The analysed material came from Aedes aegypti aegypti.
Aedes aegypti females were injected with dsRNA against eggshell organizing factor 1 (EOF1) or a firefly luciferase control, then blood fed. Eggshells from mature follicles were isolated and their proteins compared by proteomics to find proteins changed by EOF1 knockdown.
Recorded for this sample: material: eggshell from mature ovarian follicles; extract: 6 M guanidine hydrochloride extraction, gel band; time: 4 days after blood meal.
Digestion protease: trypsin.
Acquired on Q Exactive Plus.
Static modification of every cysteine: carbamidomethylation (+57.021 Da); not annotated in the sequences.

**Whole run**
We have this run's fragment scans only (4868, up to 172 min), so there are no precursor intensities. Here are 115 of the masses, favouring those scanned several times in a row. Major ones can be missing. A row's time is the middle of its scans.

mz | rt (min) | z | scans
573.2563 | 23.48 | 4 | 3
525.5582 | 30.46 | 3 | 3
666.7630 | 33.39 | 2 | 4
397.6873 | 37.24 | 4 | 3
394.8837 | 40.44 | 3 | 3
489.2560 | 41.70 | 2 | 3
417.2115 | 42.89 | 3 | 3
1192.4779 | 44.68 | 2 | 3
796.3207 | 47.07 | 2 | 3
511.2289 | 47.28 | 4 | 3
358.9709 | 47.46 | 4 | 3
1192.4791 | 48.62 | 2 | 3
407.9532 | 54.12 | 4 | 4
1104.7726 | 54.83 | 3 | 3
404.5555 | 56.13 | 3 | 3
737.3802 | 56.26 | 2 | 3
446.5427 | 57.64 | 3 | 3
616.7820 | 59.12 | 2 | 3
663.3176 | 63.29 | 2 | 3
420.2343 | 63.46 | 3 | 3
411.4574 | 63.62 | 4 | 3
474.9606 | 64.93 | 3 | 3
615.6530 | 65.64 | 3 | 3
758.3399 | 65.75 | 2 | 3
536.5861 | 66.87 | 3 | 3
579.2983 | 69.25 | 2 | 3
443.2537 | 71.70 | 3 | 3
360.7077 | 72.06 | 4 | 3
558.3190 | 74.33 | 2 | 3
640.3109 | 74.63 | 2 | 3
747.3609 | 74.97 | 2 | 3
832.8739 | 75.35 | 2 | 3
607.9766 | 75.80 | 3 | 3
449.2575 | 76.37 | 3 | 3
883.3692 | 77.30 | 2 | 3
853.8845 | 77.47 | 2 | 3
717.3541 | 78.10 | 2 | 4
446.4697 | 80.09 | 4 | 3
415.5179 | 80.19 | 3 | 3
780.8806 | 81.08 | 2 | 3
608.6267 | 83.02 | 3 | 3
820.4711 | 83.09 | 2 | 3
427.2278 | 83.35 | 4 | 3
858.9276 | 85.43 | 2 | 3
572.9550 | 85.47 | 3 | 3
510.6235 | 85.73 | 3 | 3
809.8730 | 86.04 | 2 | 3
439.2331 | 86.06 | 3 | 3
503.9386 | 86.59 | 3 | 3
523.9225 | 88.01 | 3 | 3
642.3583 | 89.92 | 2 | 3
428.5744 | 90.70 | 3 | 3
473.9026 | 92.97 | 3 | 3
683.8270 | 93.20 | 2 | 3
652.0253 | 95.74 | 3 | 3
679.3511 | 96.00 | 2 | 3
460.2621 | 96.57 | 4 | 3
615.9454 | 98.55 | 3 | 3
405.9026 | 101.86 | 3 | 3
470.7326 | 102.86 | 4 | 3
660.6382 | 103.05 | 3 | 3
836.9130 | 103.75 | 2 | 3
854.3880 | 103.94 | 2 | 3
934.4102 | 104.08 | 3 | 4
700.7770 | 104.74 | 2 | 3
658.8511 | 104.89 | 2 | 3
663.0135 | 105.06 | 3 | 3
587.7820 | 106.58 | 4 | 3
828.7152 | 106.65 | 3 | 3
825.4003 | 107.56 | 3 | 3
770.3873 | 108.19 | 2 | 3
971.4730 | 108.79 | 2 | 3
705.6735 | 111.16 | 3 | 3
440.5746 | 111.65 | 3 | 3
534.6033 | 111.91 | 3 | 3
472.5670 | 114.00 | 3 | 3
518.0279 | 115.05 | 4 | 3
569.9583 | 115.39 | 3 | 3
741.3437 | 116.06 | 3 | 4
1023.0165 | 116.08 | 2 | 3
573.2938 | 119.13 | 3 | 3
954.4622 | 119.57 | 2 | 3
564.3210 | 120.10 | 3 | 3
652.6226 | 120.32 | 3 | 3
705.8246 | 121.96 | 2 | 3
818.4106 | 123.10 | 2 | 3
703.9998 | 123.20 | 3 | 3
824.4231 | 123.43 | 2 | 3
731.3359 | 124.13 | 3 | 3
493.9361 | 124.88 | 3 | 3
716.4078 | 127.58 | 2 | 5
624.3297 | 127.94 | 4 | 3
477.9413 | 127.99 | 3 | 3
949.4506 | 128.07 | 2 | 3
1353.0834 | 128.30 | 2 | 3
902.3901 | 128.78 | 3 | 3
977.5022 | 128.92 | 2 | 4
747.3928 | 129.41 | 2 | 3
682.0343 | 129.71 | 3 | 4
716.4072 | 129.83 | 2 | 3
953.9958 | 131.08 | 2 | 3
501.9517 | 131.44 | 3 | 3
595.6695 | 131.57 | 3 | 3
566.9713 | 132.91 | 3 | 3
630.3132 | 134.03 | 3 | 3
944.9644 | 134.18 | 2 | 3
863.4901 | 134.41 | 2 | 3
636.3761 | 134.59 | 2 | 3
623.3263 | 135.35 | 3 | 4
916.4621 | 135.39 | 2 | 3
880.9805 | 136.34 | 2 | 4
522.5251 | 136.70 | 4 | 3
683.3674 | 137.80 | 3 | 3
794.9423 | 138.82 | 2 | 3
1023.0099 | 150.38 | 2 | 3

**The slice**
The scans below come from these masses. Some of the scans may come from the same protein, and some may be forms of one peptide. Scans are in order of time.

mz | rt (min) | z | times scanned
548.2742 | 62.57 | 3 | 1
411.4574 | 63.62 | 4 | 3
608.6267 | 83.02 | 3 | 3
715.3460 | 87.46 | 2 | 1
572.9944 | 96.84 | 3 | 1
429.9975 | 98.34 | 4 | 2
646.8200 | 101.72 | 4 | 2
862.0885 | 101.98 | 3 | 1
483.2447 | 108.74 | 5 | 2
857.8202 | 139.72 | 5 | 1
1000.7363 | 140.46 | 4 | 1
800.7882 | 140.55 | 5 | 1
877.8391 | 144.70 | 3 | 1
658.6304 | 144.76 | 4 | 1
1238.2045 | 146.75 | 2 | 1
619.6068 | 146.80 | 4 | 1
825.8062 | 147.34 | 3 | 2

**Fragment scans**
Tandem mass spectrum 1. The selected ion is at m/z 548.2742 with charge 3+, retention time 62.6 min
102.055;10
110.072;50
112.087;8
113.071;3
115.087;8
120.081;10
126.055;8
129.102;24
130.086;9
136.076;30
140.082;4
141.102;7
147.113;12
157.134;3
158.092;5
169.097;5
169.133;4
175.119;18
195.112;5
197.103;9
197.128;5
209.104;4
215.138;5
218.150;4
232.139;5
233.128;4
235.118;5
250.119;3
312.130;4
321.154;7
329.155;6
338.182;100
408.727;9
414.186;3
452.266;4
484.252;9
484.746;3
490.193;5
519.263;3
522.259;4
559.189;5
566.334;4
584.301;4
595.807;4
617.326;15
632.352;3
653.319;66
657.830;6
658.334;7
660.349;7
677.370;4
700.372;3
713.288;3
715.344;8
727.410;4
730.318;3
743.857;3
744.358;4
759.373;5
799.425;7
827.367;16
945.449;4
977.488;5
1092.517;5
Fragment assignments:
ion	m/z
y1	175.119
y2	338.182
y5	730.318
y6	827.367
y6++	414.186
y9++	584.301
y10++	657.830
y11++	715.344
b3	329.155
b6	660.349
b7++	408.727
b10++	595.807
b11++	653.319
y1-NH3	158.092
y2-NH3	321.154
y5-NH3	713.288
b2-NH3	197.103
b3-NH3	312.130
b7-NH3	799.425
a6	632.352
internal PYND	490.193
R-NH3 immonium	112.087
F immonium	120.081
Y immonium	136.076
y10++ 13C	658.334
Proposed sequence: GRDFALRPYNDYR (99%)
Protein: Uncharacterized protein (5564679, A0A1S4F7G0)

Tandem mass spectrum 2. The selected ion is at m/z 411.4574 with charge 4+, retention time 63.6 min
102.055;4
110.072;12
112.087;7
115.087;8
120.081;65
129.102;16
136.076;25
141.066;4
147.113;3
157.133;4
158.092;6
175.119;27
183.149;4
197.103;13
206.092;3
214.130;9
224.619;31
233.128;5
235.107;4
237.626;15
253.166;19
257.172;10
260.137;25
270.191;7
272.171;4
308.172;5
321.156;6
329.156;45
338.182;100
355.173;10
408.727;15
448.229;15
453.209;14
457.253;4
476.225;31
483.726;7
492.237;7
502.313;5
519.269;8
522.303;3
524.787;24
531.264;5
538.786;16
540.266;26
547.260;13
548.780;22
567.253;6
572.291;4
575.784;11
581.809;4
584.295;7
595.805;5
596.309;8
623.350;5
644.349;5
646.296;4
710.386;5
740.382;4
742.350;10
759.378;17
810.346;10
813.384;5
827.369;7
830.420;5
Same neutral mass as scan 1, in a different charge state. Recurring here: scan 1's b3, b7++, b10++, y1, y2, y6 and y9++.
Fragment assignments:
ion	m/z
y1	175.119
y2	338.182
y3	453.209
y4	567.253
y6	827.369
y7++	492.237
y8++	548.780
y9++	584.295
b2	214.130
b3	329.156
b4	476.225
b5	547.260
b7++	408.727
b8++	457.253
b9++	538.786
b10++	595.805
y1-NH3	158.092
y2-NH3	321.156
y6-NH3	810.346
y7-NH3++	483.726
y8-NH3++	540.266
y9-NH3++	575.784
b2-NH3	197.103
a4	448.229
a5	519.269
internal LR	270.191
internal RPYN	531.264
R-NH3 immonium	112.087
F immonium	120.081
Y immonium	136.076
Proposed sequence: GRDFALRPYNDYR (99%)
Protein: Uncharacterized protein (5564679, A0A1S4F7G0)

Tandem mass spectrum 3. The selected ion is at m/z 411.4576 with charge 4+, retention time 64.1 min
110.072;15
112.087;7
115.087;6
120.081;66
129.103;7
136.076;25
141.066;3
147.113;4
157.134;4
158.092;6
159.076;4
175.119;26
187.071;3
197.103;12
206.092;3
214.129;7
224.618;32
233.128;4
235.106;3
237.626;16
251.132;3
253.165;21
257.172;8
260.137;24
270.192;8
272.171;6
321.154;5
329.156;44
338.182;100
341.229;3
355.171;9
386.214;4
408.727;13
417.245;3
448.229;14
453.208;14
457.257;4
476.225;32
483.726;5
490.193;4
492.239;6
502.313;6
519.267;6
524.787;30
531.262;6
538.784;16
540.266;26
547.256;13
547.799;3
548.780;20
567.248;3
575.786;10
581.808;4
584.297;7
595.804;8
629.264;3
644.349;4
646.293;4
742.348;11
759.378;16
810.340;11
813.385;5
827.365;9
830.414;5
The same neutral mass as scan 1, in a different charge state, but 2 min later. Shared peaks include scan 1's b3, b7++, b10++, y1, y2, y6 and y9++.
Fragment assignments:
ion	m/z
y1	175.119
y2	338.182
y3	453.208
y4	567.248
y6	827.365
y7++	492.239
y8++	548.780
y9++	584.297
b2	214.129
b3	329.156
b4	476.225
b5	547.256
b7++	408.727
b8++	457.257
b9++	538.784
b10++	595.804
y1-NH3	158.092
y2-NH3	321.154
y6-NH3	810.340
y7-NH3++	483.726
y8-NH3++	540.266
y9-NH3++	575.786
b2-NH3	197.103
a4	448.229
a5	519.267
internal LR	270.192
internal ALR	341.229
internal PYND	490.193
R-NH3 immonium	112.087
F immonium	120.081
Y immonium	136.076
Proposed sequence: GRDFALRPYNDYR (99%)
Protein: Uncharacterized protein (5564679, A0A1S4F7G0)

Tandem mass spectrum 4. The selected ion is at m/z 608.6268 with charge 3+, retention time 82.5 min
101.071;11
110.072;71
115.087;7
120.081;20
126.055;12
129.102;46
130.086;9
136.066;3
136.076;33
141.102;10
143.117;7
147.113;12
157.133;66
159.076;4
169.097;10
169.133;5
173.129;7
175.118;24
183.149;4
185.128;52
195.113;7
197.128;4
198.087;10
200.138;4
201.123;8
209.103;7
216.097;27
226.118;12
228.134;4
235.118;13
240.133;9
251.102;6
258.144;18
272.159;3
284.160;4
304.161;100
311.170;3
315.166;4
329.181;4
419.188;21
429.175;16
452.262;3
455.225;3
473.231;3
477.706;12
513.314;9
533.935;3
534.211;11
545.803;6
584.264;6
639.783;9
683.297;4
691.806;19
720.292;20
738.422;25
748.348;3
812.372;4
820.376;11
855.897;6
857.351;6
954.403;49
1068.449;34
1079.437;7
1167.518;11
Fragment assignments:
ion	m/z
y1	175.118
y2	304.161
y3	419.188
y4	534.211
y5	720.292
y6	857.351
y6++	429.175
y7	954.403
y7++	477.706
y8	1068.449
y9	1167.518
y9++	584.264
y11++	691.806
y12++	748.348
y14++	820.376
y15++	855.897
b2	185.128
b3	272.159
b4	329.181
y10-NH3++	639.783
y11-NH3++	683.297
b4-H2O	311.170
a2	157.133
internal AS	159.076
internal LS-CO	173.129
internal SQ-H2O	198.087
internal QV-CO	200.138
internal LS	201.123
internal SQ	216.097
internal QV	228.134
internal PH	235.118
internal SGL-H2O	240.133
internal SGL	258.144
internal SQV	315.166
Q immonium	101.071
H immonium	110.072
Proposed sequence: LASGLSQVNPHWDDER (99%)
Protein: Uncharacterized protein (5564679, A0A1S4F7G0)

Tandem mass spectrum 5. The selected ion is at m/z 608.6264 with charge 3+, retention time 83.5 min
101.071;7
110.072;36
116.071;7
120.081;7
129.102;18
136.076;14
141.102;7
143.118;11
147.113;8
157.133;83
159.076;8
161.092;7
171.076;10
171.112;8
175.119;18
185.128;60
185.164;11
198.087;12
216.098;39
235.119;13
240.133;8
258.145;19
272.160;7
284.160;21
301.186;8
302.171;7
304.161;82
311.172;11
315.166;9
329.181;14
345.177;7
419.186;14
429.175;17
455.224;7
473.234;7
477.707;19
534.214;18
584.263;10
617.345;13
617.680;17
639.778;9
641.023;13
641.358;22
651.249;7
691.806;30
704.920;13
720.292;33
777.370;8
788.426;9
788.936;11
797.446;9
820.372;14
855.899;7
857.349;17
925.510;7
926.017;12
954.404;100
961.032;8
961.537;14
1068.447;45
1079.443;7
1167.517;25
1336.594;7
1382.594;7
Same precursor as scan 4. The peaks in common include that scan's y7, y7++, y8, y9, y9++, y11++, y14++ and y15++.
Fragment assignments:
ion	m/z
y1	175.119
y2	304.161
y3	419.186
y4	534.214
y5	720.292
y6	857.349
y6++	429.175
y7	954.404
y7++	477.707
y8	1068.447
y9	1167.517
y9++	584.263
y11	1382.594
y11++	691.806
y14++	820.372
y15++	855.899
b2	185.128
b3	272.160
b4	329.181
y10-NH3++	639.778
b4-H2O	311.172
a2	157.133
a4	301.186
internal GL-CO	143.118
internal AS	159.076
internal GL	171.112
internal SQ-H2O	198.087
internal SQ	216.098
internal PH	235.119
internal SGL-H2O	240.133
internal SGL	258.145
internal SQV	315.166
internal SGLS	345.177
internal PHWDD	651.249
Q immonium	101.071
H immonium	110.072
Proposed sequence: LASGLSQVNPHWDDER (99%)
Protein: Uncharacterized protein (5564679, A0A1S4F7G0)

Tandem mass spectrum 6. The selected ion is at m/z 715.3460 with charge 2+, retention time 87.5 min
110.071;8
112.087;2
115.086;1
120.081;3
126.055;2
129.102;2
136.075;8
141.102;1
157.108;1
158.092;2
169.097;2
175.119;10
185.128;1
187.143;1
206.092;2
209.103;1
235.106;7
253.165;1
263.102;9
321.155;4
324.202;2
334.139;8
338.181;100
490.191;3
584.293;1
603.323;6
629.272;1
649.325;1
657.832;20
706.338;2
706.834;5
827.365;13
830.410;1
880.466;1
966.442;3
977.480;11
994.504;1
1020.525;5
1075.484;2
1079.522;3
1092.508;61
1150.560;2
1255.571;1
Against scan 2, the neutral mass is about 213.12 Da lighter. Recurring here: scan 2's y1, y2, y6 and y9++. Shifted by that mass: that scan's b4 to 263.102 (b2 here), b5 to 334.139 (b3 here).
Fragment assignments:
ion	m/z
y1	175.119
y2	338.181
y6	827.365
y9++	584.293
y10++	657.832
b2	263.102
b3	334.139
b5	603.323
b8	977.480
b9	1092.508
b10	1255.571
y1-H2O	157.108
y1-NH3	158.092
y2-NH3	321.155
y7-NH3	966.442
y8-NH3	1079.522
y9-NH3	1150.560
b9-NH3	1075.484
a2	235.106
precursor-H2O++	706.338
precursor-NH3++	706.834
internal AL	185.128
internal PYND	490.191
R-NH3 immonium	112.087
F immonium	120.081
Y immonium	136.075
Proposed sequence: DFALRPYNDYR (99%)
Protein: Uncharacterized protein (5564679, A0A1S4F7G0)

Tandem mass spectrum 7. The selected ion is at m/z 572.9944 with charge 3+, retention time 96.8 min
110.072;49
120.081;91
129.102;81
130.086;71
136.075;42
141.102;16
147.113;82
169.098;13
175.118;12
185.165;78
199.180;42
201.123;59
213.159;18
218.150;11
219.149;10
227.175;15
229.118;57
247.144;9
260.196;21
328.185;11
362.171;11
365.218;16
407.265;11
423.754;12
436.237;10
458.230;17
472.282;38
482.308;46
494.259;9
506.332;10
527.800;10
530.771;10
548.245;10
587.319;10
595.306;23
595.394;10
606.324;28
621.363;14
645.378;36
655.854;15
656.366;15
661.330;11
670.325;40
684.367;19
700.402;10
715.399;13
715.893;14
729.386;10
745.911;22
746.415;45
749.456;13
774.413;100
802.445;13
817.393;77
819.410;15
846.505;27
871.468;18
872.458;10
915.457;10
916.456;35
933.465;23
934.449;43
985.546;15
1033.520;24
Fragment assignments:
ion	m/z
y1	147.113
y2	260.196
y3	407.265
y4	506.332
y5	621.363
y6	749.456
y7	846.505
y7++	423.754
y8++	472.282
y12++	745.911
y13++	802.445
b2	227.175
b5	645.378
b6	774.413
b7	871.468
b7++	436.237
b10++	606.324
b11++	655.854
b12++	729.386
y1-H2O	129.102
y1-NH3	130.086
y9-H2O++	527.800
a2	199.180
a6	746.415
internal VF-CO	219.149
internal VF	247.144
internal DVF	362.171
internal FRDE	548.245
internal PKDVF	587.319
internal PPKDVF	684.367
internal PKDVFI	700.402
F immonium	120.081
Proposed sequence: LLFRDEPPKDVFIK (99%)
Protein: Uncharacterized protein (5564679, A0A1S4F7G0)

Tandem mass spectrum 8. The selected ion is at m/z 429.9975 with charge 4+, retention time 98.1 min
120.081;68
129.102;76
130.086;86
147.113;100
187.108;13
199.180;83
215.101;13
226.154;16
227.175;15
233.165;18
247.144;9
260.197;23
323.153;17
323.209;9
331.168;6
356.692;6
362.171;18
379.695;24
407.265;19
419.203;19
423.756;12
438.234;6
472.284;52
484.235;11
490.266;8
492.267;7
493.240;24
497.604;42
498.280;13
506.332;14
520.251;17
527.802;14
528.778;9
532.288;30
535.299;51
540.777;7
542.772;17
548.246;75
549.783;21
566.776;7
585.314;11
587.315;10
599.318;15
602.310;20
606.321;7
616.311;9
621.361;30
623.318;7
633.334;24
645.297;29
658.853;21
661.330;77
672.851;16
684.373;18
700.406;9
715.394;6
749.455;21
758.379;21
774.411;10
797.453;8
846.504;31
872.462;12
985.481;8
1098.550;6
The same neutral mass as scan 7, in a different charge state. Shared peaks include scan 7's y2, y3, y4, y5, y6, y7, y7++ and y8++.
Fragment assignments:
ion	m/z
y1	147.113
y2	260.197
y3	407.265
y4	506.332
y5	621.361
y6	749.455
y7	846.504
y7++	423.756
y8++	472.284
y12+++	497.604
y13+++	535.299
b2	227.175
b6	774.411
b10++	606.321
y1-H2O	129.102
y1-NH3	130.086
y9-H2O++	527.802
y10-H2O++	585.314
a2	199.180
internal DV-CO	187.108
internal DV	215.101
internal PK	226.154
internal VF	247.144
internal PPK	323.209
internal DVF	362.171
internal FRD	419.203
internal PPKD	438.234
internal KDVF	490.266
internal LFRD	532.288
internal FRDE	548.246
internal PKDVF	587.315
internal PPKDVF	684.373
internal PKDVFI	700.406
F immonium	120.081
Proposed sequence: LLFRDEPPKDVFIK (99%)
Protein: Uncharacterized protein (5564679, A0A1S4F7G0)

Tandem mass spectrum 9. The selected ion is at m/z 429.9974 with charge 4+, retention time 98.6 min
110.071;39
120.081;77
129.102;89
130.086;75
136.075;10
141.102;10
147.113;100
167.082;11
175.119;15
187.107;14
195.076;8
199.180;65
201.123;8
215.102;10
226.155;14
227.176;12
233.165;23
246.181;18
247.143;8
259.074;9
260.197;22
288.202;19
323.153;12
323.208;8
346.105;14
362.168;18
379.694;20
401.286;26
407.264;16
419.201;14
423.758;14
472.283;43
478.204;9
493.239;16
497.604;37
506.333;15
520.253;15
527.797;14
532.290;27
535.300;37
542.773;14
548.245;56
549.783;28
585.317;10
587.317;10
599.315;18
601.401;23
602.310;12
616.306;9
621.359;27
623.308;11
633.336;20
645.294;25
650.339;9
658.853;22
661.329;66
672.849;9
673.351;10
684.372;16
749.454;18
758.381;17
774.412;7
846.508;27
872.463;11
Same precursor as scan 8. Recurring here: that scan's y4, y5, y6, y7, y7++, y8++, y12+++ and y13+++.
Fragment assignments:
ion	m/z
y1	147.113
y2	260.197
y3	407.264
y4	506.333
y5	621.359
y6	749.454
y7	846.508
y7++	423.758
y8++	472.283
y12+++	497.604
y13+++	535.300
b2	227.176
b6	774.412
y1-H2O	129.102
y1-NH3	130.086
y9-H2O++	527.797
y10-H2O++	585.317
a2	199.180
internal DV-CO	187.107
internal DV	215.102
internal PK	226.155
internal VF	247.143
internal PPK	323.208
internal DVF	362.168
internal FRD	419.201
internal LFRD	532.290
internal FRDE	548.245
internal PKDVF	587.317
internal PPKDVF	684.372
F immonium	120.081
Proposed sequence: LLFRDEPPKDVFIK (99%)
Protein: Uncharacterized protein (5564679, A0A1S4F7G0)

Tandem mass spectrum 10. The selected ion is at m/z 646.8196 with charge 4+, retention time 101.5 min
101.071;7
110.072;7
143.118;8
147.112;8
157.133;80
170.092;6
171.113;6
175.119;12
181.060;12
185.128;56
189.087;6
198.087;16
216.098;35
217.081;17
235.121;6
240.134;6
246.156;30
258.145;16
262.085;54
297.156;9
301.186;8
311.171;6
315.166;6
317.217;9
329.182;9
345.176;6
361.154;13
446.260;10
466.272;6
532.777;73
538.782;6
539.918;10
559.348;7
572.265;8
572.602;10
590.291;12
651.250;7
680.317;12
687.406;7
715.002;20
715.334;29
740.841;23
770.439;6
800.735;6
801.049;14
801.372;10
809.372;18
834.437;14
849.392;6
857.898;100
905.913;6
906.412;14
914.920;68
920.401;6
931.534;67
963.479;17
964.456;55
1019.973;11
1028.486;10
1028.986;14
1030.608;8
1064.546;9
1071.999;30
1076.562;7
Relative to scan 4, the neutral mass is about 760.39 Da heavier. Recurring here: that scan's b2, b4 and y1. Shifted by that mass, divided by the ion's charge: scan 4's y2 to 1064.546 (y8 here), y6++ to 809.372 (y12++ here), y7++ to 857.898 (y13++ here), y9++ to 964.456 (y15++ here), y11++ to 1071.999 (y17++ here).
Fragment assignments:
ion	m/z
y1	175.119
y2	246.156
y8	1064.546
y8++	532.777
y9++	590.291
y11++	740.841
y12++	809.372
y12+++	539.918
y13++	857.898
y13+++	572.265
y14++	914.920
y15++	964.456
y16++	1028.486
y17++	1071.999
y17+++	715.002
b2	185.128
b4	329.182
y13-NH3++	849.392
y14-H2O++	905.913
y14-NH3++	906.412
y16-NH3++	1019.973
b4-H2O	311.171
a2	157.133
a4	301.186
internal GL-CO	143.118
internal GL	171.113
internal SQ-H2O	198.087
internal SQ	216.098
internal PH	235.121
internal SGL-H2O	240.134
internal SGL	258.145
internal SQV-H2O	297.156
internal SQV	315.166
internal SGLS	345.176
internal PHWDD	651.250
Q immonium	101.071
H immonium	110.072
y13+++ 13C	572.602
y17+++ 13C	715.334
y16++ 13C	1028.986
Proposed sequence: LASGLSQVNPHWDDERLYQEAR (99%)
Protein: Uncharacterized protein (5564679, A0A1S4F7G0)

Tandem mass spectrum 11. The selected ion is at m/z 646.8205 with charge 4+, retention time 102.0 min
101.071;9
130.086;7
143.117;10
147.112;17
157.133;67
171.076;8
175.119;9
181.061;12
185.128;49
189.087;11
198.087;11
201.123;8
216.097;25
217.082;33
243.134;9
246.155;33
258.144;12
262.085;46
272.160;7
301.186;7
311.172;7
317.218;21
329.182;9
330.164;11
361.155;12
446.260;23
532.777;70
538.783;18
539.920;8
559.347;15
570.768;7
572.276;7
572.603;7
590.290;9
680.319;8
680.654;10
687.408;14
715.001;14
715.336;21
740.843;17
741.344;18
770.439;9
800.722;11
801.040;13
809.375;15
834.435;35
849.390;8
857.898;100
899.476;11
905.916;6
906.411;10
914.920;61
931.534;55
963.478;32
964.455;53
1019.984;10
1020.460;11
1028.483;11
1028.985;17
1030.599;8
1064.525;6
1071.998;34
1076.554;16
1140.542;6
Same precursor as scan 10. Recurring here: that scan's y12++, y12+++, y13++, y14++, y15++, y16++, y17++ and y17+++.
Fragment assignments:
ion	m/z
y1	175.119
y2	246.155
y8++	532.777
y9++	590.290
y11++	740.843
y12++	809.375
y12+++	539.920
y13++	857.898
y14++	914.920
y15++	964.455
y16++	1028.483
y17++	1071.998
y17+++	715.001
y20+++	800.722
b2	185.128
b3	272.160
b4	329.182
y13-NH3++	849.390
y14-H2O++	905.916
y14-NH3++	906.411
b4-H2O	311.172
a2	157.133
a4	301.186
internal SQ-H2O	198.087
internal LS	201.123
internal SQ	216.097
internal SGL	258.144
Q immonium	101.071
y17+++ 13C	715.336
y11++ 13C	741.344
y16++ 13C	1028.985
Proposed sequence: LASGLSQVNPHWDDERLYQEAR (99%)
Protein: Uncharacterized protein (5564679, A0A1S4F7G0)

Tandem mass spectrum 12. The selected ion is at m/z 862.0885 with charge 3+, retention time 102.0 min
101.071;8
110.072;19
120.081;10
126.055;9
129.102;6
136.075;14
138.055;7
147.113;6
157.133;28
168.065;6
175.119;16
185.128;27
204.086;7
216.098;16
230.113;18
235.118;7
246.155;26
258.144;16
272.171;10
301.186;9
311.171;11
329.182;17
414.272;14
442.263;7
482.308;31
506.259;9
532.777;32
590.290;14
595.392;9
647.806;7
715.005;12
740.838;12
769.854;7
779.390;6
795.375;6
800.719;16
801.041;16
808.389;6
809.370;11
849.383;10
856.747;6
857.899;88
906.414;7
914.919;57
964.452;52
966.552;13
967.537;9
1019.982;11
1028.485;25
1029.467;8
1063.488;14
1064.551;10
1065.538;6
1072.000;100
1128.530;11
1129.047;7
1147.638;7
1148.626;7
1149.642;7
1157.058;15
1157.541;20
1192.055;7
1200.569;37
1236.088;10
The same neutral mass as scan 10, in a different charge state. Recurring here: scan 10's y9++, y11++, y12++, y13++, y14++, y15++, y16++ and y17++.
Fragment assignments:
ion	m/z
y1	175.119
y2	246.155
y8	1064.551
y8++	532.777
y9++	590.290
y10++	647.806
y11++	740.838
y12++	809.370
y13++	857.899
y14++	914.919
y15++	964.452
y16++	1028.485
y17++	1072.000
y19++	1157.058
y20++	1200.569
y20+++	800.719
y21++	1236.088
b2	185.128
b4	329.182
b5	442.263
y13-NH3++	849.383
y14-NH3++	906.414
y16-NH3++	1019.982
y17-NH3++	1063.488
y20-NH3++	1192.055
b4-H2O	311.171
a2	157.133
a4	301.186
a5	414.272
internal SQ	216.098
internal PH	235.118
internal SGL	258.144
Q immonium	101.071
H immonium	110.072
Y immonium	136.075
Proposed sequence: LASGLSQVNPHWDDERLYQEAR (99%)
Protein: Uncharacterized protein (5564679, A0A1S4F7G0)

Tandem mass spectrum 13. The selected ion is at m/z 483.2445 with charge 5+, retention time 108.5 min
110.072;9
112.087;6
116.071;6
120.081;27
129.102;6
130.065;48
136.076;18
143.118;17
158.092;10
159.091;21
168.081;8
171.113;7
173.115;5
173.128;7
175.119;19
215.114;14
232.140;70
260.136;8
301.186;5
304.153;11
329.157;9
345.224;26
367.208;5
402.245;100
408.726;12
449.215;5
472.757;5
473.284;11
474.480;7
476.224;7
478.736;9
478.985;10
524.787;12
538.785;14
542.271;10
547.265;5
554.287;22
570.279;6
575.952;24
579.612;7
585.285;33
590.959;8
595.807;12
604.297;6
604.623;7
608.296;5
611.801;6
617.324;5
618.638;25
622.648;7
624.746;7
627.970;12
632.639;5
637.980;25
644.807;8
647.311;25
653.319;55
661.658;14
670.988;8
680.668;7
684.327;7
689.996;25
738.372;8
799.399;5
Relative to scan 3, this peptide measures about 769.38 Da heavier. Shared peaks include that scan's b3, b4, b5, b7++, b9++, b10++ and y1.
Fragment assignments:
ion	m/z
y1	175.119
y2	232.140
y3	345.224
y3++	173.115
y4	402.245
y5	473.284
y8++	472.757
y9++	554.287
y10++	611.801
y15+++	622.648
b3	329.157
b4	476.224
b5	547.265
b7++	408.726
b9++	538.785
b10++	595.807
b11++	653.319
b13+++	542.271
b14+++	585.285
b15+++	647.311
b16+++	670.988
b17+++	689.996
y1-NH3	158.092
y2-NH3	215.114
b11-NH3++	644.807
internal GL-CO	143.118
internal GL	171.113
internal YRE	449.215
R-NH3 immonium	112.087
F immonium	120.081
Y immonium	136.076
W immonium	159.091
Proposed sequence: GRDFALRPYNDYREWAGLGR (99%)
Protein: Uncharacterized protein (5564679, A0A1S4F7G0)

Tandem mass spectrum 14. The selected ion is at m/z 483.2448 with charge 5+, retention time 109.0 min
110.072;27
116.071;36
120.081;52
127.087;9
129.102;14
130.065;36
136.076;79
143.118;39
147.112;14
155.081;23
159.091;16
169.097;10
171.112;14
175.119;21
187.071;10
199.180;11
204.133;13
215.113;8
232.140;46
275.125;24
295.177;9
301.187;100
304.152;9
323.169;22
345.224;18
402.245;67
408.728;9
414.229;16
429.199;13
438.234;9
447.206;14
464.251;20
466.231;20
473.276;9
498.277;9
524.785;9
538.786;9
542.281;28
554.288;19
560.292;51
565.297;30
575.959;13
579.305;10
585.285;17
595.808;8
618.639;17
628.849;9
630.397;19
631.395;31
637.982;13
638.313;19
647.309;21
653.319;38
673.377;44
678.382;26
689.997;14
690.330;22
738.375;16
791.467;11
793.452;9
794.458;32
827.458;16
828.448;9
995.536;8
The same precursor as scan 13. Recurring here: scan 13's b14+++, b15+++, b17+++, y1, y2, y3, y4 and y9++.
Fragment assignments:
ion	m/z
y1	175.119
y2	232.140
y3	345.224
y4	402.245
y9++	554.288
b7++	408.728
b9++	538.786
b10++	595.808
b11++	653.319
b14+++	585.285
b15+++	647.309
b17+++	689.997
y2-NH3	215.113
F immonium	120.081
Y immonium	136.076
W immonium	159.091
b17+++ 13C	690.330
Proposed sequence: GRDFALRPYNDYREWAGLGR (99%)
Protein: Uncharacterized protein (5564679, A0A1S4F7G0)

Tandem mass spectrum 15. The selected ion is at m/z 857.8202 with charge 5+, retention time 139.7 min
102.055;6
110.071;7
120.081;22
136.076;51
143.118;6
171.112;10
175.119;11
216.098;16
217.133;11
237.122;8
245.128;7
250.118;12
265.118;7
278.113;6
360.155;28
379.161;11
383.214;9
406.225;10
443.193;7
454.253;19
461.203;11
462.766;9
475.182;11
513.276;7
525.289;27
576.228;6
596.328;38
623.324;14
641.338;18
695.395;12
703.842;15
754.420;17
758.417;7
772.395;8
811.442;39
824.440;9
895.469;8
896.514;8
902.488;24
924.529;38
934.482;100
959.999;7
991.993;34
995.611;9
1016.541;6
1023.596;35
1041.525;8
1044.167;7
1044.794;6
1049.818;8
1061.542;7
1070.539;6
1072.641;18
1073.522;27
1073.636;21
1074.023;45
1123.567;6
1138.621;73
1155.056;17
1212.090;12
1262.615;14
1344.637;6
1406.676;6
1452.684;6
Fragment assignments:
ion	m/z
y1	175.119
y3	383.214
y4	454.253
y5	525.289
y6	596.328
y7	695.395
y8	824.440
y9	895.469
y14++	772.395
y17++	934.482
y17+++	623.324
y18++	991.993
y19++	1073.522
y20++	1155.056
y21++	1212.090
y22++	1262.615
y27+++	1049.818
b4	513.276
b5	641.338
b6	754.420
b7	811.442
b7++	406.225
b8	924.529
b8++	462.766
b9	1023.596
b10	1138.621
y17-CH4SO++	902.488
y18-CH4SO++	959.999
y19-CH4SO++	1041.525
a1	102.055
internal LG-CO	143.118
internal LG	171.112
internal TN	216.098
internal PF-CO	217.133
internal TY-CO	237.122
internal PF	245.128
internal NY-CO	250.118
internal TY	265.118
internal NY	278.113
internal DPF	360.155
internal YTN	379.161
internal PFDT	461.203
internal DPFD	475.182
H immonium	110.071
F immonium	120.081
Y immonium	136.076
y19++ 13C	1074.023
Proposed sequence: ERVQQLGLVDPFDTYTNYYDPNLRPM(ox)TFAEVAAAAHR (99%)
Protein: Uncharacterized protein (5564679, A0A1S4F7G0)

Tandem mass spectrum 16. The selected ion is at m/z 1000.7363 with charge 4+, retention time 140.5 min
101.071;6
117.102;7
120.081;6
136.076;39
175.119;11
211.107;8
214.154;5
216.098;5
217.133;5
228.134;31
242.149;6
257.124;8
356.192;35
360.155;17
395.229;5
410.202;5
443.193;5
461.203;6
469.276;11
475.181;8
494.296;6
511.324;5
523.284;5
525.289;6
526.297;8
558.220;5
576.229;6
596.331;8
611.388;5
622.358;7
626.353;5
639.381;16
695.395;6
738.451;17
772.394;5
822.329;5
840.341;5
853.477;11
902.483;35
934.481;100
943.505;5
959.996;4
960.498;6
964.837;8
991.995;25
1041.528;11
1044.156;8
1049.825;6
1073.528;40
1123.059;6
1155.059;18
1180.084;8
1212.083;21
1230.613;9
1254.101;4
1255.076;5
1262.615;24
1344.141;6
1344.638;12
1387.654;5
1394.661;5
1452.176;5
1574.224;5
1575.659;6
Compared with scan 15, this peptide measures about 285.15 Da lighter. Shared peaks include scan 15's y14++, y17++, y18++, y19++, y20++, y21++, y22++ and y27+++. Shifted by that mass: scan 15's b4 to 228.134 (b2 here), b5 to 356.192 (b3 here), b6 to 469.276 (b4 here), b7 to 526.297 (b5 here), b8 to 639.381 (b6 here).
Fragment assignments:
ion	m/z
y1	175.119
y5	525.289
y6	596.331
y7	695.395
y14++	772.394
y17++	934.481
y18++	991.995
y19++	1073.528
y20++	1155.059
y21++	1212.083
y22++	1262.615
y23++	1344.141
y24++	1394.661
y25++	1452.176
y27++	1574.224
y27+++	1049.825
b2	228.134
b3	356.192
b4	469.276
b5	526.297
b6	639.381
b7	738.451
b8	853.477
y17-CH4SO++	902.483
y18-CH4SO++	959.996
y19-CH4SO++	1041.528
y20-CH4SO++	1123.059
y21-CH4SO++	1180.084
y22-CH4SO++	1230.613
y22-NH3++	1254.101
b2-NH3	211.107
b6-NH3	622.358
a6	611.388
internal QL-CO	214.154
internal TN	216.098
internal QL	242.149
internal QQ	257.124
internal DPF	360.155
internal PFDT	461.203
internal DPFD	475.181
Q immonium	101.071
F immonium	120.081
Y immonium	136.076
y18-CH4SO++ 13C	960.498
y23++ 13C	1344.638
Proposed sequence: VQQLGLVDPFDTYTNYYDPNLRPM(ox)TFAEVAAAAHR (99%)
Protein: Uncharacterized protein (5564679, A0A1S4F7G0)

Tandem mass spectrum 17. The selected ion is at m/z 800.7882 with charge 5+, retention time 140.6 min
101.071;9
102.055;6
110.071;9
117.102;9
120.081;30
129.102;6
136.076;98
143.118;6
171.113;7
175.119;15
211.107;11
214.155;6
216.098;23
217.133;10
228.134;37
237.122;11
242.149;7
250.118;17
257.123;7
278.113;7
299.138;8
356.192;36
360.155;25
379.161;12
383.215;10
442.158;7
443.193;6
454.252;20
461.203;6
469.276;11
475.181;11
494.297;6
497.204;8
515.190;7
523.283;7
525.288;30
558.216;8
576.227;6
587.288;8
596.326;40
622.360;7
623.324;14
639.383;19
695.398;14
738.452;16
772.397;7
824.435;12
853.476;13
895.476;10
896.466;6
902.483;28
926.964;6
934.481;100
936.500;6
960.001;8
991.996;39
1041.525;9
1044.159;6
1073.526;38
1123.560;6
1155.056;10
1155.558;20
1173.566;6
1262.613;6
The same neutral mass as scan 16, in a different charge state and at about the same time. Shared peaks include scan 16's y6, y7, y14++, y17++, y18++, y19++, y20++ and y22++.
Fragment assignments:
ion	m/z
y1	175.119
y3	383.215
y4	454.252
y5	525.288
y6	596.326
y7	695.398
y8	824.435
y9	895.476
y14++	772.397
y17++	934.481
y17+++	623.324
y18++	991.996
y19++	1073.526
y20++	1155.056
y22++	1262.613
b2	228.134
b3	356.192
b4	469.276
b6	639.383
b7	738.452
b8	853.476
y17-CH4SO++	902.483
y18-CH4SO++	960.001
y19-CH4SO++	1041.525
b2-NH3	211.107
b6-NH3	622.360
internal LG-CO	143.118
internal LG	171.113
internal QL-CO	214.155
internal TN	216.098
internal QL	242.149
internal NY-CO	250.118
internal QQ	257.123
internal NY	278.113
internal DPF	360.155
internal YTN	379.161
internal YYD	442.158
internal PFDT	461.203
internal DPFD	475.181
Q immonium	101.071
E immonium	102.055
H immonium	110.071
F immonium	120.081
Y immonium	136.076
y20++ 13C	1155.558
Proposed sequence: VQQLGLVDPFDTYTNYYDPNLRPM(ox)TFAEVAAAAHR (99%)
Protein: Uncharacterized protein (5564679, A0A1S4F7G0)

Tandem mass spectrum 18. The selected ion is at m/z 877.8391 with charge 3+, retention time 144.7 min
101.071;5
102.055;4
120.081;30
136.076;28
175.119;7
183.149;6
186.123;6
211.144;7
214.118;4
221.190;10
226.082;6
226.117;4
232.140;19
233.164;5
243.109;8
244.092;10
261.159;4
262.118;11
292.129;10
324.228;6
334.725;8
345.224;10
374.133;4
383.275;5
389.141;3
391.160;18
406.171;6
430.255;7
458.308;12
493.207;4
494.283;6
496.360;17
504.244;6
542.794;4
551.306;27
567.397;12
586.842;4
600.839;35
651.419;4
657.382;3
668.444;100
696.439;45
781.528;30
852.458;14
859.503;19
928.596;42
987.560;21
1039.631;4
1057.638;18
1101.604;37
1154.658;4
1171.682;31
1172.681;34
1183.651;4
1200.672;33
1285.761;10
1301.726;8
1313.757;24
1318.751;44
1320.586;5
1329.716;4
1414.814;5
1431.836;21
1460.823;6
Fragment assignments:
ion	m/z
y1	175.119
y2	232.140
y3	345.224
y4	458.308
y6	668.444
y6++	334.725
y7	781.528
y8	928.596
y9	1057.638
y10	1171.682
y11	1318.751
y12	1431.836
b3	383.275
b4	496.360
b5	567.397
b6	696.439
b7	859.503
b7++	430.255
b8	987.560
b8++	494.283
b9	1101.604
b9++	551.306
b10	1200.672
b10++	600.839
b11	1313.757
b11++	657.382
b12	1460.823
b14++	852.458
y6-NH3	651.419
y9-H2O	1039.631
y10-NH3	1154.658
y11-NH3	1301.726
y12-NH3	1414.814
b9-NH3++	542.794
b10-NH3	1183.651
a10	1172.681
a11	1285.761
internal LP-CO	183.149
internal NV-CO	186.123
internal LP	211.144
internal NV	214.118
internal NE-H2O	226.082
internal IF-CO	233.164
internal QN	243.109
internal NE	244.092
internal IF	261.159
internal FN	262.118
internal YQ	292.129
internal LPI	324.228
internal FNE	391.160
internal YQN	406.171
internal IFNE	504.244
Q immonium	101.071
E immonium	102.055
F immonium	120.081
Y immonium	136.076
Proposed sequence: RILIAEYQNVIFNEFLPILLGR (99%)
Protein: Uncharacterized protein (5564679, A0A1S4F7G0)

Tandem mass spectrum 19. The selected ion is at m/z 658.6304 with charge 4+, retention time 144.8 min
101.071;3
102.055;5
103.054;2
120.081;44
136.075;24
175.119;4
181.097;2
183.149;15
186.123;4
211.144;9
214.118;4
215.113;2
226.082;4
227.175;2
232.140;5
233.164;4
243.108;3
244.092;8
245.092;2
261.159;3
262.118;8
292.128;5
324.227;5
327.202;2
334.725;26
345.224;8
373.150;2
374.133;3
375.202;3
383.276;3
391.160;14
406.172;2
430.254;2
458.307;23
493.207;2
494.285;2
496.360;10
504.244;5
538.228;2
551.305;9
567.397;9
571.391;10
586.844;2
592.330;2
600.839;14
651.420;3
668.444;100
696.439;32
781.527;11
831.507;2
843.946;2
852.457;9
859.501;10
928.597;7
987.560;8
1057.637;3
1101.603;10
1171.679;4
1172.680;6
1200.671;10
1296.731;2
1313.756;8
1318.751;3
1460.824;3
Same neutral mass as scan 18, at another charge and at about the same time. Shared peaks include scan 18's y4, y6, y6++, y7, y8, y9, y10 and y11.
Fragment assignments:
ion	m/z
y1	175.119
y2	232.140
y3	345.224
y4	458.307
y5	571.391
y6	668.444
y6++	334.725
y7	781.527
y8	928.597
y9	1057.637
y10	1171.679
y11	1318.751
b3	383.276
b4	496.360
b5	567.397
b6	696.439
b7	859.501
b7++	430.254
b8	987.560
b8++	494.285
b9	1101.603
b9++	551.305
b10	1200.671
b10++	600.839
b11	1313.756
b12	1460.824
b14++	852.457
y2-NH3	215.113
y6-NH3	651.420
b10-NH3++	592.330
b11-NH3	1296.731
b14-NH3++	843.946
a7	831.507
a10	1172.680
internal LP-CO	183.149
internal NV-CO	186.123
internal LP	211.144
internal NV	214.118
internal NE-H2O	226.082
internal IL	227.175
internal IF-CO	233.164
internal QN	243.108
internal NE	244.092
internal IF	261.159
internal FN	262.118
internal YQ	292.128
internal LPI	324.227
internal NVI	327.202
internal FNE-H2O	373.150
internal IFN	375.202
internal FNE	391.160
internal YQN	406.172
internal IFNE	504.244
internal FNEF	538.228
Q immonium	101.071
E immonium	102.055
F immonium	120.081
Y immonium	136.075
internal NE 13C	245.092
Proposed sequence: RILIAEYQNVIFNEFLPILLGR (99%)
Protein: Uncharacterized protein (5564679, A0A1S4F7G0)

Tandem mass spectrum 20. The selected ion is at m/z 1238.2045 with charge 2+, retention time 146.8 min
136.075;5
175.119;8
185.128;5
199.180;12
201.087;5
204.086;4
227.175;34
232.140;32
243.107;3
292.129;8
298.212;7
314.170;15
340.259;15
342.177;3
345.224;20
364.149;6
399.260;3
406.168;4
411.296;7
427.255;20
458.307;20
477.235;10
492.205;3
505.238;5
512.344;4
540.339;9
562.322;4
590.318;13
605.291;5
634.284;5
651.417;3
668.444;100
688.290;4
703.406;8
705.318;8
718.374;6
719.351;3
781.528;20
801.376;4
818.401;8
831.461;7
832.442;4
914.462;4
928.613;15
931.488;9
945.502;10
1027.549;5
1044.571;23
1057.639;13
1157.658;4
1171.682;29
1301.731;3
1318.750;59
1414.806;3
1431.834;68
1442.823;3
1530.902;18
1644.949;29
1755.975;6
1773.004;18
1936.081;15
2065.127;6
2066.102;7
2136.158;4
Compared with scan 19, this peptide measures about 156.10 Da lighter. Recurring here: scan 19's y2, y3, y4, y6, y7, y9, y10 and y11. Shifted by that mass: scan 19's b3 to 227.175 (b2 here), b4 to 340.259 (b3 here), b5 to 411.296 (b4 here), b6 to 540.339 (b5 here), b7 to 703.406 (b6 here).
Fragment assignments:
ion	m/z
y1	175.119
y2	232.140
y3	345.224
y4	458.307
y6	668.444
y7	781.528
y9	1057.639
y10	1171.682
y11	1318.750
y12	1431.834
y13	1530.902
y14	1644.949
y15	1773.004
y16	1936.081
y18	2136.158
b2	227.175
b3	340.259
b4	411.296
b5	540.339
b6	703.406
b7	831.461
b8	945.502
b9	1044.571
b10	1157.658
y6-NH3	651.417
y11-NH3	1301.731
y12-NH3	1414.806
y15-NH3	1755.975
b9-NH3	1027.549
a2	199.180
a5	512.344
internal IA	185.128
internal AE	201.087
internal QN	243.107
internal YQ	292.129
internal LIA	298.212
internal IAE	314.170
internal QNV	342.177
internal AEY	364.149
internal YQN	406.168
internal LIAE	427.255
internal IAEY	477.235
internal AEYQ	492.205
internal YQNV	505.238
Y immonium	136.075
Proposed sequence: ILIAEYQNVIFNEFLPILLGR (99%)
Protein: Uncharacterized protein (5564679, A0A1S4F7G0)

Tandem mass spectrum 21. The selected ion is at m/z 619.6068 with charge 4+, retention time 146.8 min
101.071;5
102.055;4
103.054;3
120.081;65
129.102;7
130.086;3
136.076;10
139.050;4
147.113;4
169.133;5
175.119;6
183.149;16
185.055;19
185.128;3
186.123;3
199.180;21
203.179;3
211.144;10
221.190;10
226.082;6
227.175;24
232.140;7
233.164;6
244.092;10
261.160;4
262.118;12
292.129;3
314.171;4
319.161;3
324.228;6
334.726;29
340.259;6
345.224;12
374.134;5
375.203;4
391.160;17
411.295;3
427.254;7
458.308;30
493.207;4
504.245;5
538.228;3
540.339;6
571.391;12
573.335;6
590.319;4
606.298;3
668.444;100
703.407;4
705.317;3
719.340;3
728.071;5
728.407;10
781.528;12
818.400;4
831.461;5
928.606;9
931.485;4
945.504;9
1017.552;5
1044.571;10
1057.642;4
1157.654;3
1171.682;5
The same neutral mass as scan 20, at another charge and at about the same time. The peaks in common include scan 20's y1, y2, y3, y4, y6, y7, y9 and y10.
Fragment assignments:
ion	m/z
y1	175.119
y2	232.140
y3	345.224
y4	458.308
y5	571.391
y6	668.444
y6++	334.726
y7	781.528
y9	1057.642
y10	1171.682
b2	227.175
b3	340.259
b4	411.295
b5	540.339
b6	703.407
b7	831.461
b8	945.504
b9	1044.571
b10	1157.654
a2	199.180
internal LP-CO	183.149
internal IA	185.128
internal LP	211.144
internal NE-H2O	226.082
internal IF-CO	233.164
internal NE	244.092
internal IF	261.160
internal FN	262.118
internal YQ	292.129
internal IAE	314.171
internal LPI	324.228
internal IFN	375.203
internal FNE	391.160
internal LIAE	427.254
internal IFNE	504.245
internal FNEF	538.228
Q immonium	101.071
E immonium	102.055
F immonium	120.081
Y immonium	136.076
Proposed sequence: ILIAEYQNVIFNEFLPILLGR (99%)
Protein: Uncharacterized protein (5564679, A0A1S4F7G0)

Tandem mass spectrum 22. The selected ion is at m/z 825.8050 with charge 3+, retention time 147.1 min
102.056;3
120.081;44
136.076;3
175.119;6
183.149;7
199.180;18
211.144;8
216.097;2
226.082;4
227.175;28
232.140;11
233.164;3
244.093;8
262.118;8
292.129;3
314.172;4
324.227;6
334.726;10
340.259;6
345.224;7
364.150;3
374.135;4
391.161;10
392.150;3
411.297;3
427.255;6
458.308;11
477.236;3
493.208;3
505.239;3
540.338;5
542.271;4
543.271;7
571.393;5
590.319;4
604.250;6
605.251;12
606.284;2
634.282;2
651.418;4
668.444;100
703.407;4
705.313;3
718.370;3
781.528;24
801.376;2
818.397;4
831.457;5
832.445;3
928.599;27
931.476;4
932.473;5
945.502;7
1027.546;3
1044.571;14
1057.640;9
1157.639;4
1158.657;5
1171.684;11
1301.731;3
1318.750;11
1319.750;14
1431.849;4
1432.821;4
Same neutral mass as scan 20, in a different charge state and at about the same time. Recurring here: that scan's y2, y3, y4, y6, y7, y9, y10 and y11.
Fragment assignments:
ion	m/z
y1	175.119
y2	232.140
y3	345.224
y4	458.308
y5	571.393
y6	668.444
y6++	334.726
y7	781.528
y8	928.599
y9	1057.640
y10	1171.684
y11	1318.750
b2	227.175
b3	340.259
b4	411.297
b5	540.338
b6	703.407
b7	831.457
b8	945.502
b9	1044.571
y6-NH3	651.418
y11-NH3	1301.731
b9-NH3	1027.546
a2	199.180
internal LP-CO	183.149
internal LP	211.144
internal NE-CO	216.097
internal NE-H2O	226.082
internal NE	244.093
internal FN	262.118
internal YQ	292.129
internal IAE	314.172
internal LPI	324.227
internal AEY	364.150
internal FNE	391.161
internal LIAE	427.255
internal IAEY	477.236
internal YQNV	505.239
E immonium	102.056
F immonium	120.081
Y immonium	136.076
y11 13C	1319.750
Proposed sequence: ILIAEYQNVIFNEFLPILLGR (99%)
Protein: Uncharacterized protein (5564679, A0A1S4F7G0)

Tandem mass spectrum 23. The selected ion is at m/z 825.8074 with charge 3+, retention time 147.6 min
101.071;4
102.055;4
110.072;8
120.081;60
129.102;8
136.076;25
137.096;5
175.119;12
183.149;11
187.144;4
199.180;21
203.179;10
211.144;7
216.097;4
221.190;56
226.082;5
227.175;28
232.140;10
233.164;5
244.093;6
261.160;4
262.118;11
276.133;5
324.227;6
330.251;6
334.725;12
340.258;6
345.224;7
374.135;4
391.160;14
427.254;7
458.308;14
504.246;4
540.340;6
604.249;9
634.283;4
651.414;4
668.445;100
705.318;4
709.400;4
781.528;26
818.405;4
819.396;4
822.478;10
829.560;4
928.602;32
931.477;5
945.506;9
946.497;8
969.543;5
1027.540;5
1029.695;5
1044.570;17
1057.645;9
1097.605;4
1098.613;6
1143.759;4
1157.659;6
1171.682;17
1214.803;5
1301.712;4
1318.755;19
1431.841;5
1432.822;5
The same neutral mass as scan 21, at another charge. Shared peaks include scan 21's y2, y3, y4, y6, y6++, y7, y9 and y10.
Fragment assignments:
ion	m/z
y1	175.119
y2	232.140
y3	345.224
y4	458.308
y6	668.445
y6++	334.725
y7	781.528
y8	928.602
y9	1057.645
y10	1171.682
y11	1318.755
y12	1431.841
b2	227.175
b3	340.258
b5	540.340
b8	945.506
b9	1044.570
b10	1157.659
y6-NH3	651.414
y11-NH3	1301.712
b9-NH3	1027.540
a2	199.180
internal LP-CO	183.149
internal LP	211.144
internal NE-CO	216.097
internal NE-H2O	226.082
internal IF-CO	233.164
internal NE	244.093
internal IF	261.160
internal FN	262.118
internal LPI	324.227
internal FNE	391.160
internal LIAE	427.254
internal IFNE	504.246
Q immonium	101.071
E immonium	102.055
F immonium	120.081
Y immonium	136.076
Proposed sequence: ILIAEYQNVIFNEFLPILLGR (99%)
Protein: Uncharacterized protein (5564679, A0A1S4F7G0)

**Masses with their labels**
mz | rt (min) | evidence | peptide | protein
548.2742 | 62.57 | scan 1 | GRDFALRPYNDYR | Uncharacterized protein (A0A1S4F7G0)
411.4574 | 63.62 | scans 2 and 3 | GRDFALRPYNDYR | Uncharacterized protein (A0A1S4F7G0)
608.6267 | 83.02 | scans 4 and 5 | LASGLSQVNPHWDDER | Uncharacterized protein (A0A1S4F7G0)
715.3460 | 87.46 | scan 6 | DFALRPYNDYR | Uncharacterized protein (A0A1S4F7G0)
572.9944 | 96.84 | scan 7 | LLFRDEPPKDVFIK | Uncharacterized protein (A0A1S4F7G0)
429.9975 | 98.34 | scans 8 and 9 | LLFRDEPPKDVFIK | Uncharacterized protein (A0A1S4F7G0)
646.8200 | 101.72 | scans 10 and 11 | LASGLSQVNPHWDDERLYQEAR | Uncharacterized protein (A0A1S4F7G0)
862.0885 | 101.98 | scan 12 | LASGLSQVNPHWDDERLYQEAR | Uncharacterized protein (A0A1S4F7G0)
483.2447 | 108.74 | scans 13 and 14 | GRDFALRPYNDYREWAGLGR | Uncharacterized protein (A0A1S4F7G0)
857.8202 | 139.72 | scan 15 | ERVQQLGLVDPFDTYTNYYDPNLRPM(ox)TFAEVAAAAHR | Uncharacterized protein (A0A1S4F7G0)
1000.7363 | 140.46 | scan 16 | VQQLGLVDPFDTYTNYYDPNLRPM(ox)TFAEVAAAAHR | Uncharacterized protein (A0A1S4F7G0)
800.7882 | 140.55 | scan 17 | VQQLGLVDPFDTYTNYYDPNLRPM(ox)TFAEVAAAAHR | Uncharacterized protein (A0A1S4F7G0)
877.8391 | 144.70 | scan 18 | RILIAEYQNVIFNEFLPILLGR | Uncharacterized protein (A0A1S4F7G0)
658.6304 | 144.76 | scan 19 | RILIAEYQNVIFNEFLPILLGR | Uncharacterized protein (A0A1S4F7G0)
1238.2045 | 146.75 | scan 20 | ILIAEYQNVIFNEFLPILLGR | Uncharacterized protein (A0A1S4F7G0)
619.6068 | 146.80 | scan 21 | ILIAEYQNVIFNEFLPILLGR | Uncharacterized protein (A0A1S4F7G0)
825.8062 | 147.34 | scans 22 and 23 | ILIAEYQNVIFNEFLPILLGR | Uncharacterized protein (A0A1S4F7G0)

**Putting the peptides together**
- Scans 1, 2, 3, 4, 5, 6, 7, 8, 9, 10, 11, 12, 13, 14, 15, 16, 17, 18, 19, 20, 21, 22 and 23: 10 peptides of Uncharacterized protein (5564679, A0A1S4F7G0). These scans cover residues 466-546, 558-571 and 632-651 of its 788 residues.